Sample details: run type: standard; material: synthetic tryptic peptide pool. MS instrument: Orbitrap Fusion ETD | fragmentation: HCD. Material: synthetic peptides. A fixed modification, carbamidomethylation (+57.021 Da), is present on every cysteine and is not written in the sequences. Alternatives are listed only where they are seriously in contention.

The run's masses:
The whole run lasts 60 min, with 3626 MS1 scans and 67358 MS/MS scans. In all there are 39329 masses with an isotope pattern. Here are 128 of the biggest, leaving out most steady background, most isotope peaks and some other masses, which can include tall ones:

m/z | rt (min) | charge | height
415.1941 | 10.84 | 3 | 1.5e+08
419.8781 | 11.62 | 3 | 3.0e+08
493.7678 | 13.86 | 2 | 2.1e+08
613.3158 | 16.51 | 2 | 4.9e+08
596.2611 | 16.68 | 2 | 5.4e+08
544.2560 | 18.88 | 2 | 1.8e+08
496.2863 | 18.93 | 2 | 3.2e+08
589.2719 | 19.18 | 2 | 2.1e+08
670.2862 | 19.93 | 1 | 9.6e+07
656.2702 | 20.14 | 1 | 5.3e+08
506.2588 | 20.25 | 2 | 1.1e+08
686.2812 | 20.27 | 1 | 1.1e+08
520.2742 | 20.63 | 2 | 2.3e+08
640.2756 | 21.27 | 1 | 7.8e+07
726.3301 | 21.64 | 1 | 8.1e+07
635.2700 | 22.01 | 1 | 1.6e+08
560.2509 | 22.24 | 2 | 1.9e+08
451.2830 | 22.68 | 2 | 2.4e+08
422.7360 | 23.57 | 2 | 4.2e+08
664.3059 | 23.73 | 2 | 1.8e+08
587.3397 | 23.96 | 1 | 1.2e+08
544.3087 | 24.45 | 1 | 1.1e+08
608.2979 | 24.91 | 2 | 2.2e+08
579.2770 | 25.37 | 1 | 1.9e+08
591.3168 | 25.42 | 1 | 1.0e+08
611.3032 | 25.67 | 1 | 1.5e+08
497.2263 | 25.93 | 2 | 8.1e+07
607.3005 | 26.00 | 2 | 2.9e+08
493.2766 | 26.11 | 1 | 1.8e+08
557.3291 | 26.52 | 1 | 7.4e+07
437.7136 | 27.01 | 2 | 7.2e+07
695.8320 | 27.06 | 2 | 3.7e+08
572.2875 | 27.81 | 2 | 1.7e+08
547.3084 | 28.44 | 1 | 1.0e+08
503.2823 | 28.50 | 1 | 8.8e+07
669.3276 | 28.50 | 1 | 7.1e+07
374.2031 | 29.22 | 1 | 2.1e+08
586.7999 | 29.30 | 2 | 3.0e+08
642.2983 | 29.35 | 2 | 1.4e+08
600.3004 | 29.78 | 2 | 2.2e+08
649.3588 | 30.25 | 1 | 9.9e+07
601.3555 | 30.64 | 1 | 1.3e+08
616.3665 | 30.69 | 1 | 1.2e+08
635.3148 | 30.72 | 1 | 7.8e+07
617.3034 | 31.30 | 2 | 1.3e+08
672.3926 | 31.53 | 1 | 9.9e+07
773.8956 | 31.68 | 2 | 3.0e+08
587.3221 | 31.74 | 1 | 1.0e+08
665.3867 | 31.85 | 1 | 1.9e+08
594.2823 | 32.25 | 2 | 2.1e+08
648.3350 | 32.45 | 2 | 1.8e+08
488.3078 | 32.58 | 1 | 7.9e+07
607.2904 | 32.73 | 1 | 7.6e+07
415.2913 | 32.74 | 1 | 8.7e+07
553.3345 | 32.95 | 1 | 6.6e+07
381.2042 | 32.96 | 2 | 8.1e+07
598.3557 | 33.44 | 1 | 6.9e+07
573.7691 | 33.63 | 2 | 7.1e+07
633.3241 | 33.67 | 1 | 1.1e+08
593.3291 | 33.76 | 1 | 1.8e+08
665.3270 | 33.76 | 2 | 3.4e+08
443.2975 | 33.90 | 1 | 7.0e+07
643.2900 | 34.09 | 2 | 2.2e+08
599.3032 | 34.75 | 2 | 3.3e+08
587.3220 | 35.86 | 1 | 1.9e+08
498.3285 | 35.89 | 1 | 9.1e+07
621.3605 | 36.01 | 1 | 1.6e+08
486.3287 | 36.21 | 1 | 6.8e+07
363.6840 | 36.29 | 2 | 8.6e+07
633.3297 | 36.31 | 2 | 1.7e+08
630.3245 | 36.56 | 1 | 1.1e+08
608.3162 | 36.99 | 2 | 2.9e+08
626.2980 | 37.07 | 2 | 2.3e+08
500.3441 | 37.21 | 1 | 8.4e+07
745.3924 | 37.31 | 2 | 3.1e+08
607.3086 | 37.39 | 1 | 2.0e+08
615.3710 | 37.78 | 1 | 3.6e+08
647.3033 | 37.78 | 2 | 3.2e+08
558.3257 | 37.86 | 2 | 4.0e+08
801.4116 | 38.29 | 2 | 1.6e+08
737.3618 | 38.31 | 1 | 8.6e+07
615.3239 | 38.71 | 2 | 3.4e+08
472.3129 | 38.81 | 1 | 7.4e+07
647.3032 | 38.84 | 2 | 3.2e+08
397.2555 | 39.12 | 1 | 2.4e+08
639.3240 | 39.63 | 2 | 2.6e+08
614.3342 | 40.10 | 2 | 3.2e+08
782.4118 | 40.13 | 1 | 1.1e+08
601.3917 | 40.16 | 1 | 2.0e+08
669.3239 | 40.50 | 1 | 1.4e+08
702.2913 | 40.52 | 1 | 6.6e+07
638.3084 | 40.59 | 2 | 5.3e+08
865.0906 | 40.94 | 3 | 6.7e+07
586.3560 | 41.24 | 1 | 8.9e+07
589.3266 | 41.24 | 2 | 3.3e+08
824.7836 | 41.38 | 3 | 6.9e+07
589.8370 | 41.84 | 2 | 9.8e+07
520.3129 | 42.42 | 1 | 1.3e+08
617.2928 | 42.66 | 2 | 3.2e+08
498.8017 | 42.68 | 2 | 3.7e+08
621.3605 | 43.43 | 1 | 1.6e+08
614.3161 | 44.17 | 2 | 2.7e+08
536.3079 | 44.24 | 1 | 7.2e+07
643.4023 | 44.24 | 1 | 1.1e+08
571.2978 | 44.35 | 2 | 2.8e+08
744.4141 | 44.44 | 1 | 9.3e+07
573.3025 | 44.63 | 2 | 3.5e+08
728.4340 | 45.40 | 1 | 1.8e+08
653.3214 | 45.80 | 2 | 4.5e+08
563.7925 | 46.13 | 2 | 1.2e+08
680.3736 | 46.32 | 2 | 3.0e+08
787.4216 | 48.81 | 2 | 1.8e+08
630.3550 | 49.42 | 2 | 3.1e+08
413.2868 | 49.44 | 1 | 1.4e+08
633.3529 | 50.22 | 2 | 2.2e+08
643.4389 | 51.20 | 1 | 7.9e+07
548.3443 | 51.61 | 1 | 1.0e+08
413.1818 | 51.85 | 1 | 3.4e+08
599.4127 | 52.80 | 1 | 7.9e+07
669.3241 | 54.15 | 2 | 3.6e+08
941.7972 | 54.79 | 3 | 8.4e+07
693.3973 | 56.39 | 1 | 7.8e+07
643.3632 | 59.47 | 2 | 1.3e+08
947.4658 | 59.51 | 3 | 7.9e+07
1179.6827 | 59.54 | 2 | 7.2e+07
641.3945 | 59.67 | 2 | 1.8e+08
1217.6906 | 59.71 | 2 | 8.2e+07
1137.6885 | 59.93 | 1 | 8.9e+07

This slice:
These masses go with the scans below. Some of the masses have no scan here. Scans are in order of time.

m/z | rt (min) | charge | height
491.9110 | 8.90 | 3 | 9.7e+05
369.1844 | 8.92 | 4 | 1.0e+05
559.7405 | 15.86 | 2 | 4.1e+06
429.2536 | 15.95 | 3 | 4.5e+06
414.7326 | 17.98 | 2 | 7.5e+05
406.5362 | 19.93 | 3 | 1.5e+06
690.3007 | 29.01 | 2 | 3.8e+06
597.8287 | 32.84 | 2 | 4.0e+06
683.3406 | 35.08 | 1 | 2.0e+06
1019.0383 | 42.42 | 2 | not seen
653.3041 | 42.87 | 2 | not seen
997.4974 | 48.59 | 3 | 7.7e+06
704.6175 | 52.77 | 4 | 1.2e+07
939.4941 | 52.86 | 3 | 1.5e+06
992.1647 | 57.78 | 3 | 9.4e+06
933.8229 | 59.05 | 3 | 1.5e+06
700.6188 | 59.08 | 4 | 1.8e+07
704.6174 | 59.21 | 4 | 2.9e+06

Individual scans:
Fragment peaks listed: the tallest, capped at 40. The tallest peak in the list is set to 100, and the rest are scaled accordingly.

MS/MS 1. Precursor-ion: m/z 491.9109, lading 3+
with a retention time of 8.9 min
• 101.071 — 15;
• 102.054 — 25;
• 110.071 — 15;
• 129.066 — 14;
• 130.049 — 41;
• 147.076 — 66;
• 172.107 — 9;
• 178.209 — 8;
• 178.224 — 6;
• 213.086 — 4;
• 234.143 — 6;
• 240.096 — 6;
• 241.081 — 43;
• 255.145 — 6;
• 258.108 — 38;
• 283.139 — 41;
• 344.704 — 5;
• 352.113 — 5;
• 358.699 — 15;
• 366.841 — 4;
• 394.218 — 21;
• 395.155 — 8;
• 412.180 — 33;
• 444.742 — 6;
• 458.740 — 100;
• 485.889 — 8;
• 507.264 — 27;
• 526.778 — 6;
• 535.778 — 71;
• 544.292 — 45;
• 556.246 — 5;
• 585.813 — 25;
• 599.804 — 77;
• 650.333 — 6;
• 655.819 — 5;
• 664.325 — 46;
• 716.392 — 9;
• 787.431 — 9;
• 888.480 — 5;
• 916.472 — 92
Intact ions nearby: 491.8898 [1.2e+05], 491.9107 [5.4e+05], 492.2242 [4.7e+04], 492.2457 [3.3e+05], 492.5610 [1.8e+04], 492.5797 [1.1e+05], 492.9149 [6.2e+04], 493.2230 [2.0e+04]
Best match: RHLATHAEPGQEQ
Probability: 0.99
Fragment assignments:
y1 +Q 147.076
b6 716.392
b6 2+ 358.699
b7 +A 787.431
b7 2+ 394.218
b8 +E 916.472
b8 2+ 458.740
b9 2+ +P 507.264
b10 2+ +G 535.778
b11 2+ +Q 599.804
b12 2+ +E 664.325
y1-H2O 129.066
y1-NH3 130.049
y2-H2O 258.108
b12-NH3 2+ 655.819
a8 888.480
internal PGQ 283.139
internal EPGQ 412.180
immonium Q 101.071
immonium E 102.054
immonium H 110.071

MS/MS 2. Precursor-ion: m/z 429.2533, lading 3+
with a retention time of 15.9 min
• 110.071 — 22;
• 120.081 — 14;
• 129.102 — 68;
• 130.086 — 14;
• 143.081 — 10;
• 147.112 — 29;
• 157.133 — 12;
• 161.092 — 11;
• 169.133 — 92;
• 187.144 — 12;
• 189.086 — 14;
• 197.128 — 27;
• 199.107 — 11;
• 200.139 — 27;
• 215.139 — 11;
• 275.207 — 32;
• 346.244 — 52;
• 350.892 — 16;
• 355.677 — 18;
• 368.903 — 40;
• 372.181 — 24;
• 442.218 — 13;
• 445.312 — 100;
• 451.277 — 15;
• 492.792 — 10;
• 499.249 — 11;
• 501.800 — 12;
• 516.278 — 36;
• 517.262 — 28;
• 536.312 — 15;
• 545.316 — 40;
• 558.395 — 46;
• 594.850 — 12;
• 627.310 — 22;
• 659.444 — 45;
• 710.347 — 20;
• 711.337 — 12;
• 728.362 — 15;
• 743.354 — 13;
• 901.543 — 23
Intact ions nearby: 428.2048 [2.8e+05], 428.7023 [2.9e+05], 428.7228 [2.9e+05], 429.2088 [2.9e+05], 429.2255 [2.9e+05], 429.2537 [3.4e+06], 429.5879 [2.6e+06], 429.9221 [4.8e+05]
Best match: PVSTGGQTLVAKK
Probability: 0.99
Fragment assignments:
y1 +K 147.112
y2 +K 275.207
y3 +A 346.244
y4 +V 445.312
y5 +L 558.395
y6 +T 659.444
y9 +GGQ 901.543
y9 2+ 451.277
y10 2+ +T 501.800
y11 2+ +S 545.316
y12 2+ +V 594.850
b2 +PV 197.128
b6 499.249
b7 +Q 627.310
b8 +T 728.362
y1-H2O 129.102
y1-NH3 130.086
y10-H2O 2+ 492.792
y11-H2O 2+ 536.312
b8-H2O 710.347
b8-NH3 711.337
a2 169.133
internal ST-CO 161.092
internal TL-CO 187.144
internal ST 189.086
internal AK 200.139
internal TL 215.139

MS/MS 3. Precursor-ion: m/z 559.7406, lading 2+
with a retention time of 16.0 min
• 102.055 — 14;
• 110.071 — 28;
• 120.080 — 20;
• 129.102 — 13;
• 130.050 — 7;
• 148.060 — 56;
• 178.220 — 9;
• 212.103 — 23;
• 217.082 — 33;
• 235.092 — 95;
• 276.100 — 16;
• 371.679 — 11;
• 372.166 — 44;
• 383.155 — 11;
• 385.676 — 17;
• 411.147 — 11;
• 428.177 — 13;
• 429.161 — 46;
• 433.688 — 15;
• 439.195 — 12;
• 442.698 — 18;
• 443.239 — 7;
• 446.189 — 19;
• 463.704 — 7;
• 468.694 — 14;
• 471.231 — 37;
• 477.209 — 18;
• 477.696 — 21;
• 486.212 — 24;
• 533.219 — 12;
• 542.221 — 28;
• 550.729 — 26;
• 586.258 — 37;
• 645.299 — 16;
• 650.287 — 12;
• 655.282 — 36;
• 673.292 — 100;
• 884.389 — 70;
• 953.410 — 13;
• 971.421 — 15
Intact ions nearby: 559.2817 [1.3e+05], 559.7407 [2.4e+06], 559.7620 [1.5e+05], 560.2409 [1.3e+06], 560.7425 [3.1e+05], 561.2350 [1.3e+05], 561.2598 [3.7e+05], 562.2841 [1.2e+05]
Best match: FSHVDSPNSE
Probability: 0.95
Fragment assignments:
y1 +E 148.060
y2 +S 235.092
y4 +PN 446.189
y5 +S 533.219
b3 +FSH 372.166
b4 +V 471.231
b5 +D 586.258
b6 +S 673.292
b7 2+ +P 385.676
b8 +N 884.389
b8 2+ 442.698
b9 +S 971.421
b9 2+ 486.212
y1-H2O 130.050
y2-H2O 217.082
y4-H2O 428.177
y4-NH3 429.161
b6-H2O 655.282
b8-H2O 2+ 433.688
b9-H2O 953.410
b9-H2O 2+ 477.209
b9-NH3 2+ 477.696
a4 443.239
a6 645.299
precursor-H2O 2+ 550.729
internal PN 212.103
internal SHVD 439.195
immonium E 102.055
immonium H 110.071
immonium F 120.080

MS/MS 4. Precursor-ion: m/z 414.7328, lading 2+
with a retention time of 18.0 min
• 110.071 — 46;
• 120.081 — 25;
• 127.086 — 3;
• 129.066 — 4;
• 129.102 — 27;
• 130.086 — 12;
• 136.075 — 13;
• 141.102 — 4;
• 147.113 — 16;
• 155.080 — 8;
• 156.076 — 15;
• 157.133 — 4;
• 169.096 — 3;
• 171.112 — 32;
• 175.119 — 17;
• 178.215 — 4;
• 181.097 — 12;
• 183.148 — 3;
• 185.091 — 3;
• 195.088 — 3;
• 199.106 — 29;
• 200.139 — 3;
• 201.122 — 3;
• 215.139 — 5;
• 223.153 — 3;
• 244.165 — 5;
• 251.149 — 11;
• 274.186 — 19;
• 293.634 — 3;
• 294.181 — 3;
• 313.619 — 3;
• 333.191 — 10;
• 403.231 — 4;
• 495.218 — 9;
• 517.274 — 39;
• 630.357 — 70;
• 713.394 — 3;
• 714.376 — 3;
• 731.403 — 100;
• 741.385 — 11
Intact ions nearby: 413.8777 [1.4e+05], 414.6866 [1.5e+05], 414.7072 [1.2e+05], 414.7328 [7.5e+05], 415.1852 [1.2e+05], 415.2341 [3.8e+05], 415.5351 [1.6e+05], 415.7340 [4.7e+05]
Best match: PTINEVR
Probability: 0.99
Fragment assignments:
y1 +R 175.119
y2 +V 274.186
y3 +E 403.231
y4 +N 517.274
y5 +I 630.357
y6 +T 731.403
b2 +PT 199.106
y6-H2O 713.394
y6-NH3 714.376
b2-H2O 181.097
b3-H2O 294.181
a2 171.112
internal TI 215.139

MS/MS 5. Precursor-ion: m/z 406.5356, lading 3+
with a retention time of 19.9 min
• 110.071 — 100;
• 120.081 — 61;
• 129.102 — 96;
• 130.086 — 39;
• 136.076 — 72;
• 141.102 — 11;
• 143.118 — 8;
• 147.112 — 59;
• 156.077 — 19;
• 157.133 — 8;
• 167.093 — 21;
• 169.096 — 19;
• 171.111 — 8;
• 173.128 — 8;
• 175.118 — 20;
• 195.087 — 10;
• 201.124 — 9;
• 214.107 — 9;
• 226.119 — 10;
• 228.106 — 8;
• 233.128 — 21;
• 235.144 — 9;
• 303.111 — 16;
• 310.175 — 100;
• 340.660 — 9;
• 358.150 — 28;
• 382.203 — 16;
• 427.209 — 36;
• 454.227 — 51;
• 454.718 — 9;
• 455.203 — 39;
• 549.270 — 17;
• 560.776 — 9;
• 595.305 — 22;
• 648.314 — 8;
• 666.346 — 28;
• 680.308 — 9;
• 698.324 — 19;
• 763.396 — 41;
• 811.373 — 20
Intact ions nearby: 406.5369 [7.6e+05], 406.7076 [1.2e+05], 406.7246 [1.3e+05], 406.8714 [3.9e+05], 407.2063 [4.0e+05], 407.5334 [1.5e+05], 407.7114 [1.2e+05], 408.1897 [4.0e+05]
Best match: PYGHPAGIDYK
Probability: 0.99
Fragment assignments:
y1 +K 147.112
y2 +Y 310.175
y5 +GID 595.305
y6 +A 666.346
y7 +P 763.396
y7 2+ 382.203
y10 2+ +YGH 560.776
b4 455.203
b4 2+ 228.106
b7 +PAG 680.308
b7 2+ 340.660
b9 2+ +ID 454.718
y1-H2O 129.102
y1-NH3 130.086
a2 233.128
a4 427.209
internal PA-CO 141.102
internal GI-CO 143.118
internal GH-CO 167.093
internal PA 169.096
internal GI 171.111
internal GH 195.087
internal PAG 226.119
internal YGH 358.150
internal PAGID 454.227
immonium H 110.071
immonium Y 136.076

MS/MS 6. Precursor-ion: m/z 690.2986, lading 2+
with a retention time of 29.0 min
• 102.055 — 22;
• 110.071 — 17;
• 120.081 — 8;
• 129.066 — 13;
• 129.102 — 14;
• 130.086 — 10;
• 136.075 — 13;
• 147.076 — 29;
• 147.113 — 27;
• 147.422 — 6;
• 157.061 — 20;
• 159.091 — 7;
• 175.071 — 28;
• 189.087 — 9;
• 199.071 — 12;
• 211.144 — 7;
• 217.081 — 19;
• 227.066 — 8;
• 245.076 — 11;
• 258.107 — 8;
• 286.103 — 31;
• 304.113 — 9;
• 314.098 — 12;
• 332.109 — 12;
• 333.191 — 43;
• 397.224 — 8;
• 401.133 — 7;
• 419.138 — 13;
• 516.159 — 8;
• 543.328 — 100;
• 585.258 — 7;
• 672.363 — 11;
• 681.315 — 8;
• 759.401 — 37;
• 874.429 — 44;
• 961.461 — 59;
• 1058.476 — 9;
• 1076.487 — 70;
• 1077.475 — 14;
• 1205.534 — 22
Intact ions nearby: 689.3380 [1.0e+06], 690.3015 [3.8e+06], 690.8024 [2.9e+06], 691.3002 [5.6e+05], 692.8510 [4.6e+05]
Best match: SSEDSDSEPLWK
Probability: 0.99
Fragment assignments:
y1 +K 147.113
y2 +W 333.191
y4 +PL 543.328
y6 +SE 759.401
y7 +D 874.429
y8 +S 961.461
y9 +D 1076.487
y10 +E 1205.534
b2 +SS 175.071
b3 +E 304.113
b4 +D 419.138
y1-H2O 129.102
y1-NH3 130.086
y9-H2O 1058.476
b2-H2O 157.061
b3-H2O 286.103
b4-H2O 401.133
a2 147.076
internal SE-CO 189.087
internal SE-H2O 199.071
internal PL 211.144
internal SE 217.081
internal ED-H2O 227.066
internal ED 245.076
internal SED-H2O 314.098
internal SED 332.109
internal PLW 397.224
immonium E 102.055
immonium W 159.091
y9 isotope 1077.475

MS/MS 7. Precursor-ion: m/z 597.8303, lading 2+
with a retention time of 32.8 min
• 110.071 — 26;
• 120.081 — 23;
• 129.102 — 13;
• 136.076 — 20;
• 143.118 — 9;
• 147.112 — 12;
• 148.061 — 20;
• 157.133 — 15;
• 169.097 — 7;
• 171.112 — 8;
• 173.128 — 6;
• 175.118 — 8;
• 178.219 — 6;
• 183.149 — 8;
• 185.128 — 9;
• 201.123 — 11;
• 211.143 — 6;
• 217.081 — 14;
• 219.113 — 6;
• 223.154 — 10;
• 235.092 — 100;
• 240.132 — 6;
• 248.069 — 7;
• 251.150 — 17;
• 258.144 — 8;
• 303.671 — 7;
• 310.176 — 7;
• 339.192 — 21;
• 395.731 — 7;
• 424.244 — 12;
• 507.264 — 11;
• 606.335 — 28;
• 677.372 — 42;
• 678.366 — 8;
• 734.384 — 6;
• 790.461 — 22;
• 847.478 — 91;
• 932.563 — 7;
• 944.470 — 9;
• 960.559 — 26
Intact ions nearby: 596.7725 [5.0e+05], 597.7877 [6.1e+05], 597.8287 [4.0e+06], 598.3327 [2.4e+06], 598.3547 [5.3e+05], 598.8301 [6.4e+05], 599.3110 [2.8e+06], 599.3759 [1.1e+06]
Best match: HIQQVALGISE
Probability: 0.99
Fragment assignments:
y1 +E 148.061
y2 +S 235.092
b2 +HI 251.150
b4 +QQ 507.264
b5 +V 606.335
b5 2+ 303.671
b6 +A 677.372
b6 2+ 339.192
b7 +L 790.461
b7 2+ 395.731
b8 +G 847.478
b8 2+ 424.244
b9 +I 960.559
y2-H2O 217.081
a2 223.154
a9 932.563
internal VA-CO 143.118
internal AL-CO 157.133
internal VA 171.112
internal IS-CO 173.128
internal AL 185.128
internal IS 201.123
internal GIS-H2O 240.132
internal GIS 258.144
immonium H 110.071
b6 isotope 678.366

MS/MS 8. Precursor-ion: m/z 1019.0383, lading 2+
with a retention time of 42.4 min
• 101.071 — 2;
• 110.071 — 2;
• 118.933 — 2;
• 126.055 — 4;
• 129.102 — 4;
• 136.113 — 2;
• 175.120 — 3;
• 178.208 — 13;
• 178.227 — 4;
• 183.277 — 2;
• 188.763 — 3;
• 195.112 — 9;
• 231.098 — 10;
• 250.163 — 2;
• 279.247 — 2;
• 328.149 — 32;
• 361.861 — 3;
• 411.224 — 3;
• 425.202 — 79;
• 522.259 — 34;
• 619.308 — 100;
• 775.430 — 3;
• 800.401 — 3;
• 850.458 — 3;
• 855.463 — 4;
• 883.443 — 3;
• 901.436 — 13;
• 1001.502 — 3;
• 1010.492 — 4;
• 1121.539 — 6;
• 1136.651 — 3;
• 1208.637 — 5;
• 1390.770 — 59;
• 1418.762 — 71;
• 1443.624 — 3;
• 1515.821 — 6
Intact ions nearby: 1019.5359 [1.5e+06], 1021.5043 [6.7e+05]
Best match: SLNERAETPPLPIPPPPPD
Probability: 0.90
Fragment assignments:
y2 +PD 231.098
y3 +P 328.149
y4 +P 425.202
y5 +P 522.259
y6 +P 619.308
y11 1136.651
b7 800.401
b8 +T 901.436
b11 +PPL 1208.637
b13 +PI 1418.762
b14 +P 1515.821
b16 2+ +PP 855.463
a13 1390.770
internal PP 195.112

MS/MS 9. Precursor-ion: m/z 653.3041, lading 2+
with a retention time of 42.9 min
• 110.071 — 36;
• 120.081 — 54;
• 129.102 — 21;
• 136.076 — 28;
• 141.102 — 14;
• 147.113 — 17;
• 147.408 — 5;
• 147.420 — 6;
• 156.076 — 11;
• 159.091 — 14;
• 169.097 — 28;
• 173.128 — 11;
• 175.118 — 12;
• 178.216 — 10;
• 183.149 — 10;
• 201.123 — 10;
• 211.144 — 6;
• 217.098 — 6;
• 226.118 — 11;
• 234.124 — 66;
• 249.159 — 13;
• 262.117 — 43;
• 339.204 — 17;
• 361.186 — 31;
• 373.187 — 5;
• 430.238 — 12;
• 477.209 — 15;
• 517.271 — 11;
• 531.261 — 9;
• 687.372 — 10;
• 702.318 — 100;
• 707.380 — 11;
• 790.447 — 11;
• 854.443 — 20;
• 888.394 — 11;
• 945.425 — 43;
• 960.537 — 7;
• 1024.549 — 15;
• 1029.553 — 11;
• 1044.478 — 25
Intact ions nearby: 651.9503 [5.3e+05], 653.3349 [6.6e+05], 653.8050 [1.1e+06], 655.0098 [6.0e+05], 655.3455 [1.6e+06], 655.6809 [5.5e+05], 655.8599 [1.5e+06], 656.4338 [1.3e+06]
Best match: NFVGWPQFSSH
Probability: 0.99
Fragment assignments:
y1 +H 156.076
y4 +FSS 477.209
y6 +PQ 702.318
y7 +W 888.394
y8 +G 945.425
y9 +V 1044.478
b2 +NF 262.117
b3 +V 361.186
a2 234.124
internal PQ 226.118
internal PQF 373.187
immonium H 110.071
immonium F 120.081
immonium W 159.091

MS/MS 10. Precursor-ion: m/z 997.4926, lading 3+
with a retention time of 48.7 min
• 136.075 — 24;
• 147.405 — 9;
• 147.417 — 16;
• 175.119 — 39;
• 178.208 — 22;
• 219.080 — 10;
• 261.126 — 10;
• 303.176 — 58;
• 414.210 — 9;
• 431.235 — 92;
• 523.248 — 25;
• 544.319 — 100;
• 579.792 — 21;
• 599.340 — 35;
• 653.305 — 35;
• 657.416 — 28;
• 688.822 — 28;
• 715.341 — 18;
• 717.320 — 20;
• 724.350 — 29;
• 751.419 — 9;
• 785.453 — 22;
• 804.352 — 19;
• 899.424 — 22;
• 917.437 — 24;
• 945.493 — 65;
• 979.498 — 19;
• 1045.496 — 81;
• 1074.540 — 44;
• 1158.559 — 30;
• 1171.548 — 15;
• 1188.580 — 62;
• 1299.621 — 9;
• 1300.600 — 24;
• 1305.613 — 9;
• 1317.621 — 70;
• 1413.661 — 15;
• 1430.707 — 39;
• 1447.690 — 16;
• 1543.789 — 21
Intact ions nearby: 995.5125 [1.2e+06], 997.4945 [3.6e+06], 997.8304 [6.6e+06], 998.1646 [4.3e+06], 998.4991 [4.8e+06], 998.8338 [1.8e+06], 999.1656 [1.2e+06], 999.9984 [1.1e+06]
Best match: LSHDTYSLQLM[Oxidation]AALLENECQILQQR
Probability: 0.99
Fragment assignments:
y1 +R 175.119
y2 +Q 303.176
y3 +Q 431.235
y4 +L 544.319
y6 +QI 785.453
y7 +C 945.493
y8 +E 1074.540
y9 +N 1188.580
y10 +E 1317.621
y11 +L 1430.707
y12 +L 1543.789
b6 717.320
b7 +S 804.352
b8 +L 917.437
b9 +Q 1045.496
b9 2+ 523.248
b10 2+ +L 579.792
b11 +M[Oxidation] 1305.613
b11 2+ 653.305
b12 2+ +A 688.822
b13 +A 1447.690
b13 2+ 724.350
y3-NH3 414.210
y9-NH3 1171.548
y10-H2O 1299.621
y10-NH3 1300.600
b8-H2O 899.424
b13-H2O 2+ 715.341
internal M[Oxidation]A 219.080
internal LM[Oxidation] 261.126
immonium Y 136.075

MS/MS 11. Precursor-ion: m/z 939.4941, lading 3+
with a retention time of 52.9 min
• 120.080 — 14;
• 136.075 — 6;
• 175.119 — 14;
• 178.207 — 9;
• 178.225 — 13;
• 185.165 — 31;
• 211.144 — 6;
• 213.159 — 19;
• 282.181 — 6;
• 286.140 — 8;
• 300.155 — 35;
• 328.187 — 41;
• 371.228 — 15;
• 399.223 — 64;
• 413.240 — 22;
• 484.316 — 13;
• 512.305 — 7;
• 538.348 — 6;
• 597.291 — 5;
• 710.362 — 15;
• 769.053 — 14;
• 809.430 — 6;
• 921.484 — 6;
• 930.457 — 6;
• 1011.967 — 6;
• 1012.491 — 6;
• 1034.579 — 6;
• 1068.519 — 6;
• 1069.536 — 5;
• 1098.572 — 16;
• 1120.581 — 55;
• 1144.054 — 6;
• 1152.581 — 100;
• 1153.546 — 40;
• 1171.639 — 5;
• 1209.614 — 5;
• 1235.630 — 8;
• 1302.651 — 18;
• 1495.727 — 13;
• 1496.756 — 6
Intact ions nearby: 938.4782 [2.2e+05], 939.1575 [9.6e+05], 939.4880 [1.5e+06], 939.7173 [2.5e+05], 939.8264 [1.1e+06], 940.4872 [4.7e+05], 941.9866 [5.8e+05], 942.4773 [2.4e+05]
Best match: LVDAIPALADELVMEHGNLM[Oxidation]EHLLR as its M+1 isotope
Probability: 0.90
Fragment assignments:
y1 +R 175.119
y4 +HLL 538.348
y9 1098.572
y10 +H 1235.630
y12 +ME 1495.727
y18 2+ 1068.519
y20 2+ +PA 1152.581
b2 +LV 213.159
b3 +D 328.187
b4 +A 399.223
b5 +I 512.305
y9-CH4SO 1034.579
y10-CH4SO 1171.639
y20-CH4SO 2+ 1120.581
y20-NH3 2+ 1144.054
a2 185.165
a4 371.228
a5 484.316
internal IP 211.144
internal AIP 282.181
internal VDA 286.140
internal DAI 300.155
internal PALADE 597.291

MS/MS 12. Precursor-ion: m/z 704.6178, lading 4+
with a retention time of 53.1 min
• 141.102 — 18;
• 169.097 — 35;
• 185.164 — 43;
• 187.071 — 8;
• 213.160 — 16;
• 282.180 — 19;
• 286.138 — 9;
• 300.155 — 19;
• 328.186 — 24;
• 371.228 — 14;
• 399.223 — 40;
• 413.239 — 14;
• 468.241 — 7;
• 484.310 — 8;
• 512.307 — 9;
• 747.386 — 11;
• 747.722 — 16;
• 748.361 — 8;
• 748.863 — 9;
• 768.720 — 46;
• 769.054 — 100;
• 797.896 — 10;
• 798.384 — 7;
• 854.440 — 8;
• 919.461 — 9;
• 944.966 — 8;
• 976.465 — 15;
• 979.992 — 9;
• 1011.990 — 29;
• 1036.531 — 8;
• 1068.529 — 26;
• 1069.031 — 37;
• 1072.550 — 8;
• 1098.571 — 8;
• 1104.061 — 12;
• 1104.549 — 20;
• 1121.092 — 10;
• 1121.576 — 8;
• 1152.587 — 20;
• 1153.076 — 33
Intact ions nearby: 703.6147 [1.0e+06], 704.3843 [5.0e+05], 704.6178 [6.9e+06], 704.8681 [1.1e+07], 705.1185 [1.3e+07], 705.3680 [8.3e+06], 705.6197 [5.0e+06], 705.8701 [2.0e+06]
Best match: LVDAIPALADELVMEHGNLM[Oxidation]EHLLR
Probability: 0.95
Fragment assignments:
y9 1098.571
y12 2+ +MEH 748.361
y13 2+ +V 797.896
y14 2+ +L 854.440
y16 2+ +DE 976.465
y17 2+ +A 1011.990
y18 2+ +L 1068.529
y19 2+ +A 1104.061
y20 2+ +P 1152.587
y20 3+ 768.720
b2 +LV 213.160
b3 +D 328.186
b4 +A 399.223
b5 +I 512.307
b18 2+ 944.966
y17-CH4SO 2+ 979.992
y18-CH4SO 2+ 1036.531
a2 185.164
a4 371.228
a5 484.310
internal PA-CO 141.102
internal PA 169.097
internal DA 187.071
internal AIP 282.180
internal VDA 286.138
internal DAI 300.155
internal PALAD 468.241
y12 2+ isotope 748.863
y20 3+ isotope 769.054
y13 2+ isotope 798.384
y18 2+ isotope 1069.031
y19 2+ isotope 1104.549
y20 2+ isotope 1153.076

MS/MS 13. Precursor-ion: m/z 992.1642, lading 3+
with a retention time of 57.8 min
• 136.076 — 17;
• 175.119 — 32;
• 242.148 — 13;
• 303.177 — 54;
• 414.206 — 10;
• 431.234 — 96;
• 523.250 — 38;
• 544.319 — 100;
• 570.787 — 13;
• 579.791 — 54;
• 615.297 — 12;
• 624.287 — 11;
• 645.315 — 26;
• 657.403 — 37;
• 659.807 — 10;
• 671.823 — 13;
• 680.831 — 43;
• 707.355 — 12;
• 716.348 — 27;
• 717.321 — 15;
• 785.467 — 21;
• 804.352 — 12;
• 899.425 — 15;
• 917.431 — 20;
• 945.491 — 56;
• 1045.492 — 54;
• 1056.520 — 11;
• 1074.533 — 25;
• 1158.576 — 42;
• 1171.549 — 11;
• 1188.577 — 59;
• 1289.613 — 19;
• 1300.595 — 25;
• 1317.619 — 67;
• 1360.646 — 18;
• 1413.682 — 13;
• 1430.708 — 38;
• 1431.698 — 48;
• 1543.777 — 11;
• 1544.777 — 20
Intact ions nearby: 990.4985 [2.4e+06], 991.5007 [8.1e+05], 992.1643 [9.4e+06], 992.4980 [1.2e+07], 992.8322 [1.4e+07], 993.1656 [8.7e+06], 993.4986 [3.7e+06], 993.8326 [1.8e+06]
Relative to scan 10, the neutral mass is about 15.99 Da lighter. Recurring here: scan 10's y4, y6, y7, y8, y9, y10, y11 and y12. Shifted by that mass, divided by the ion's charge: that scan's b11 to 1289.613, b11 2+ to 645.315, b12 2+ to 680.831, b13 to 1431.698, b13 2+ to 716.348.
Best match: LSHDTYSLQLMAALLENECQILQQR
Probability: 0.99
Fragment assignments:
y1 +R 175.119
y2 +Q 303.177
y3 +Q 431.234
y4 +L 544.319
y5 +I 657.403
y6 +Q 785.467
y7 +C 945.491
y8 +E 1074.533
y9 +N 1188.577
y10 +E 1317.619
y11 +L 1430.708
y12 +L 1543.777
b6 717.321
b7 +S 804.352
b8 +L 917.431
b9 +Q 1045.492
b9 2+ 523.250
b10 +L 1158.576
b10 2+ 579.791
b11 +M 1289.613
b11 2+ 645.315
b12 +A 1360.646
b12 2+ 680.831
b13 +A 1431.698
b13 2+ 716.348
b14 +L 1544.777
y3-NH3 414.206
y8-H2O 1056.520
y9-NH3 1171.549
y10-NH3 1300.595
b8-H2O 899.425
b10-H2O 2+ 570.787
b12-H2O 2+ 671.823
b13-H2O 1413.682
internal LQ 242.148
immonium Y 136.076

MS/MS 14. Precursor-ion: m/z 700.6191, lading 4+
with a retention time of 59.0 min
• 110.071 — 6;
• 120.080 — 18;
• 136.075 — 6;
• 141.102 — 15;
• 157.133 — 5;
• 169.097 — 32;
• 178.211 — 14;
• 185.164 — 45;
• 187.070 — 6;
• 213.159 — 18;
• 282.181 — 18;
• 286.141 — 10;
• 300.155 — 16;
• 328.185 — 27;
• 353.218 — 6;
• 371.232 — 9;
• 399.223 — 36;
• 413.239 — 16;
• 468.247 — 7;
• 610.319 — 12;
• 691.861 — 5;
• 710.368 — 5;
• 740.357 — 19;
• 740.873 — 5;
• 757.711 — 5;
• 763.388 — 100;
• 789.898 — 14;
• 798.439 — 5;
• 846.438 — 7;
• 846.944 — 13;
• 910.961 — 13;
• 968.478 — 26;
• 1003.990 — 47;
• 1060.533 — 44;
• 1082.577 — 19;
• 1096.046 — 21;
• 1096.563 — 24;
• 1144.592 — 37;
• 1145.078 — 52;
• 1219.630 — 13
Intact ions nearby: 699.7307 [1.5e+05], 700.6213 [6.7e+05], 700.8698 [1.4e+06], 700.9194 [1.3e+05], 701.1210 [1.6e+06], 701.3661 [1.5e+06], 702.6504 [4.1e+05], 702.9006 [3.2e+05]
Compared with scan 12, the neutral mass is about 15.99 Da lighter. Recurring here: that scan's b2, b3 and b4. Shifted by that mass, divided by the ion's charge: scan 12's y9 to 1082.577, y12 2+ to 740.357, y13 2+ to 789.898, y14 2+ to 846.438, y16 2+ to 968.478.
Best match: LVDAIPALADELVMEHGNLMEHLLR
Probability: 0.99
Fragment assignments:
y6 798.439
y9 +GNL 1082.577
y10 +H 1219.630
y10 2+ 610.319
y12 2+ +ME 740.357
y13 2+ +V 789.898
y14 2+ +L 846.438
y15 2+ +E 910.961
y16 2+ +D 968.478
y17 2+ +A 1003.990
y18 2+ +L 1060.533
y19 2+ +A 1096.046
y20 2+ +P 1144.592
y20 3+ 763.388
b2 +LV 213.159
b3 +D 328.185
b4 +A 399.223
a2 185.164
a4 371.232
internal PA-CO 141.102
internal PA 169.097
internal DA 187.070
internal AIP 282.181
internal VDA 286.141
internal DAI 300.155
internal AIPA 353.218
internal PALAD 468.247
immonium H 110.071
y14 2+ isotope 846.944
y19 2+ isotope 1096.563
y20 2+ isotope 1145.078

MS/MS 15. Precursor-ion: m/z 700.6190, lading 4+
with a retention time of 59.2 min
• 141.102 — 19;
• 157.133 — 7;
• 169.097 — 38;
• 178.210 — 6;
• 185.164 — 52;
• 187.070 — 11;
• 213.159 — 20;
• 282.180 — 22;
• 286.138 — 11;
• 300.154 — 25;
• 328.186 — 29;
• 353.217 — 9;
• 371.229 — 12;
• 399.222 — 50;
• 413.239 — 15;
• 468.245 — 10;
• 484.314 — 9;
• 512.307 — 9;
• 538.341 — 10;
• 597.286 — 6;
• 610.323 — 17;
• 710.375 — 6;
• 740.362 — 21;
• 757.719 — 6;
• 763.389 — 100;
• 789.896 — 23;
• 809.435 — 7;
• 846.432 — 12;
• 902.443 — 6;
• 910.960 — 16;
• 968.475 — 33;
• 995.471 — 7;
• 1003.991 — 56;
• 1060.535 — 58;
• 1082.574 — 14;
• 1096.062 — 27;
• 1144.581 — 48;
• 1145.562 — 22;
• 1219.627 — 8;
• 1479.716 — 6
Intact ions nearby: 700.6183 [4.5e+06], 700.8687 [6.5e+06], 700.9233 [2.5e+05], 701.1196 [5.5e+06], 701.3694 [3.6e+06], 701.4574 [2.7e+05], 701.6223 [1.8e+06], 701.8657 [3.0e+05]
The same precursor as scan 14 and at about the same time. The peaks in common include scan 14's y14 2+, y15 2+, y16 2+, y17 2+, y18 2+, y19 2+, y20 2+ and y20 3+.
Best match: LVDAIPALADELVMEHGNLMEHLLR
Probability: 0.99
Fragment assignments:
y4 538.341
y9 1082.574
y10 +H 1219.627
y10 2+ 610.323
y12 +ME 1479.716
y12 2+ 740.362
y13 2+ +V 789.896
y14 2+ +L 846.432
y15 2+ +E 910.960
y16 2+ +D 968.475
y17 2+ +A 1003.991
y18 2+ +L 1060.535
y19 2+ +A 1096.062
y20 2+ +P 1144.581
y20 3+ 763.389
b2 +LV 213.159
b3 +D 328.186
b4 +A 399.222
b5 +I 512.307
y15-NH3 2+ 902.443
y17-NH3 2+ 995.471
a2 185.164
a4 371.229
a5 484.314
internal PA-CO 141.102
internal PA 169.097
internal DA 187.070
internal AIP 282.180
internal VDA 286.138
internal DAI 300.154
internal AIPA 353.217
internal PALAD 468.245
internal PALADE 597.286

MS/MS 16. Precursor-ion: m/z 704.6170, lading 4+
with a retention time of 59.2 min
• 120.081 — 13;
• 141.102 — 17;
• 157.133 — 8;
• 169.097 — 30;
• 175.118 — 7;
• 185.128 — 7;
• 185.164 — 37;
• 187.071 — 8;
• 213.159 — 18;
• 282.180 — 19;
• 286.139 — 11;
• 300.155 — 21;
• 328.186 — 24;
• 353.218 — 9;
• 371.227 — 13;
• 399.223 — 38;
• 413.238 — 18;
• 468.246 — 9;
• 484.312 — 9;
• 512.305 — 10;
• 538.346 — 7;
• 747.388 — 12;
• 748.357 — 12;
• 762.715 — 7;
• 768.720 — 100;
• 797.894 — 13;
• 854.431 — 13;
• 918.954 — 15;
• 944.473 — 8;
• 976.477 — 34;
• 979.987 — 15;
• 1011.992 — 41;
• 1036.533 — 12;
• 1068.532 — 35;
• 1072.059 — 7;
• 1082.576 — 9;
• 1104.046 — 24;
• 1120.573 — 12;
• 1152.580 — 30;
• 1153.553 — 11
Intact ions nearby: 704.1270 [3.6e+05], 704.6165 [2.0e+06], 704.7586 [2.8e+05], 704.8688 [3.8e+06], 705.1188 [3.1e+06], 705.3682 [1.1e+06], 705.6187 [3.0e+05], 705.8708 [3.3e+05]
Same precursor as scan 12, but 6 min later. A modification may sit on another residue here, which would move the fragments between the two sites. The peaks in common include that scan's y13 2+, y14 2+, y16 2+, y17 2+, y18 2+, y19 2+, y20 2+ and y20 3+.
Best match: LVDAIPALADELVM[Oxidation]EHGNLMEHLLR
Probability: 0.80
Competing matches: LVDAIPALADELVMEHGNLM[Oxidation]EHLLR 0.15
Same sequence; the site is what is uncertain.
Fragment assignments, taking the likeliest candidate:
y1 +R 175.118
y4 +HLL 538.346
y9 1082.576
y12 2+ +M[Oxidation]EH 748.357
y13 2+ +V 797.894
y14 2+ +L 854.431
y15 2+ +E 918.954
y16 2+ +D 976.477
y17 2+ +A 1011.992
y18 2+ +L 1068.532
y19 2+ +A 1104.046
y20 2+ +P 1152.580
y20 3+ 768.720
b2 +LV 213.159
b3 +D 328.186
b4 +A 399.223
b5 +I 512.305
y17-CH4SO 2+ 979.987
y18-CH4SO 2+ 1036.533
y19-CH4SO 2+ 1072.059
y20-CH4SO 2+ 1120.573
b18-NH3 2+ 944.473
a2 185.164
a4 371.227
a5 484.312
internal PA-CO 141.102
internal AI-CO 157.133
internal PA 169.097
internal AI 185.128
internal DA 187.071
internal AIP 282.180
internal VDA 286.139
internal DAI 300.155
internal AIPA 353.218
internal PALAD 468.246

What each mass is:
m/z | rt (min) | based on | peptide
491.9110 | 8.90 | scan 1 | RHLATHAEPGQEQ
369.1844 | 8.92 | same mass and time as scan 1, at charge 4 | RHLATHAEPGQEQ
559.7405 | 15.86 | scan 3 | FSHVDSPNSE
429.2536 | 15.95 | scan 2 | PVSTGGQTLVAKK
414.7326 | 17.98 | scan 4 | PTINEVR
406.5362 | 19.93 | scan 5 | PYGHPAGIDYK
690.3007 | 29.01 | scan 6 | SSEDSDSEPLWK
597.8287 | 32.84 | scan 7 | HIQQVALGISE
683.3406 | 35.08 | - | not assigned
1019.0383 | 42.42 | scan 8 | SLNERAETPPLPIPPPPPD
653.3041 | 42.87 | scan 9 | NFVGWPQFSSH
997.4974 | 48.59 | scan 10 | LSHDTYSLQLM[Oxidation]AALLENECQILQQR
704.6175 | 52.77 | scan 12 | LVDAIPALADELVMEHGNLM[Oxidation]EHLLR
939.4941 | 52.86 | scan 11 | LVDAIPALADELVMEHGNLM[Oxidation]EHLLR as its M+1 isotope
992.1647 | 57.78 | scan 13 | LSHDTYSLQLMAALLENECQILQQR
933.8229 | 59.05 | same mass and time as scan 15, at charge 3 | LVDAIPALADELVMEHGNLMEHLLR
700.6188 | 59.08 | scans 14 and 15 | LVDAIPALADELVMEHGNLMEHLLR
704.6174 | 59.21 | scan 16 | LVDAIPALADELVM[Oxidation]EHGNLMEHLLR (site uncertain)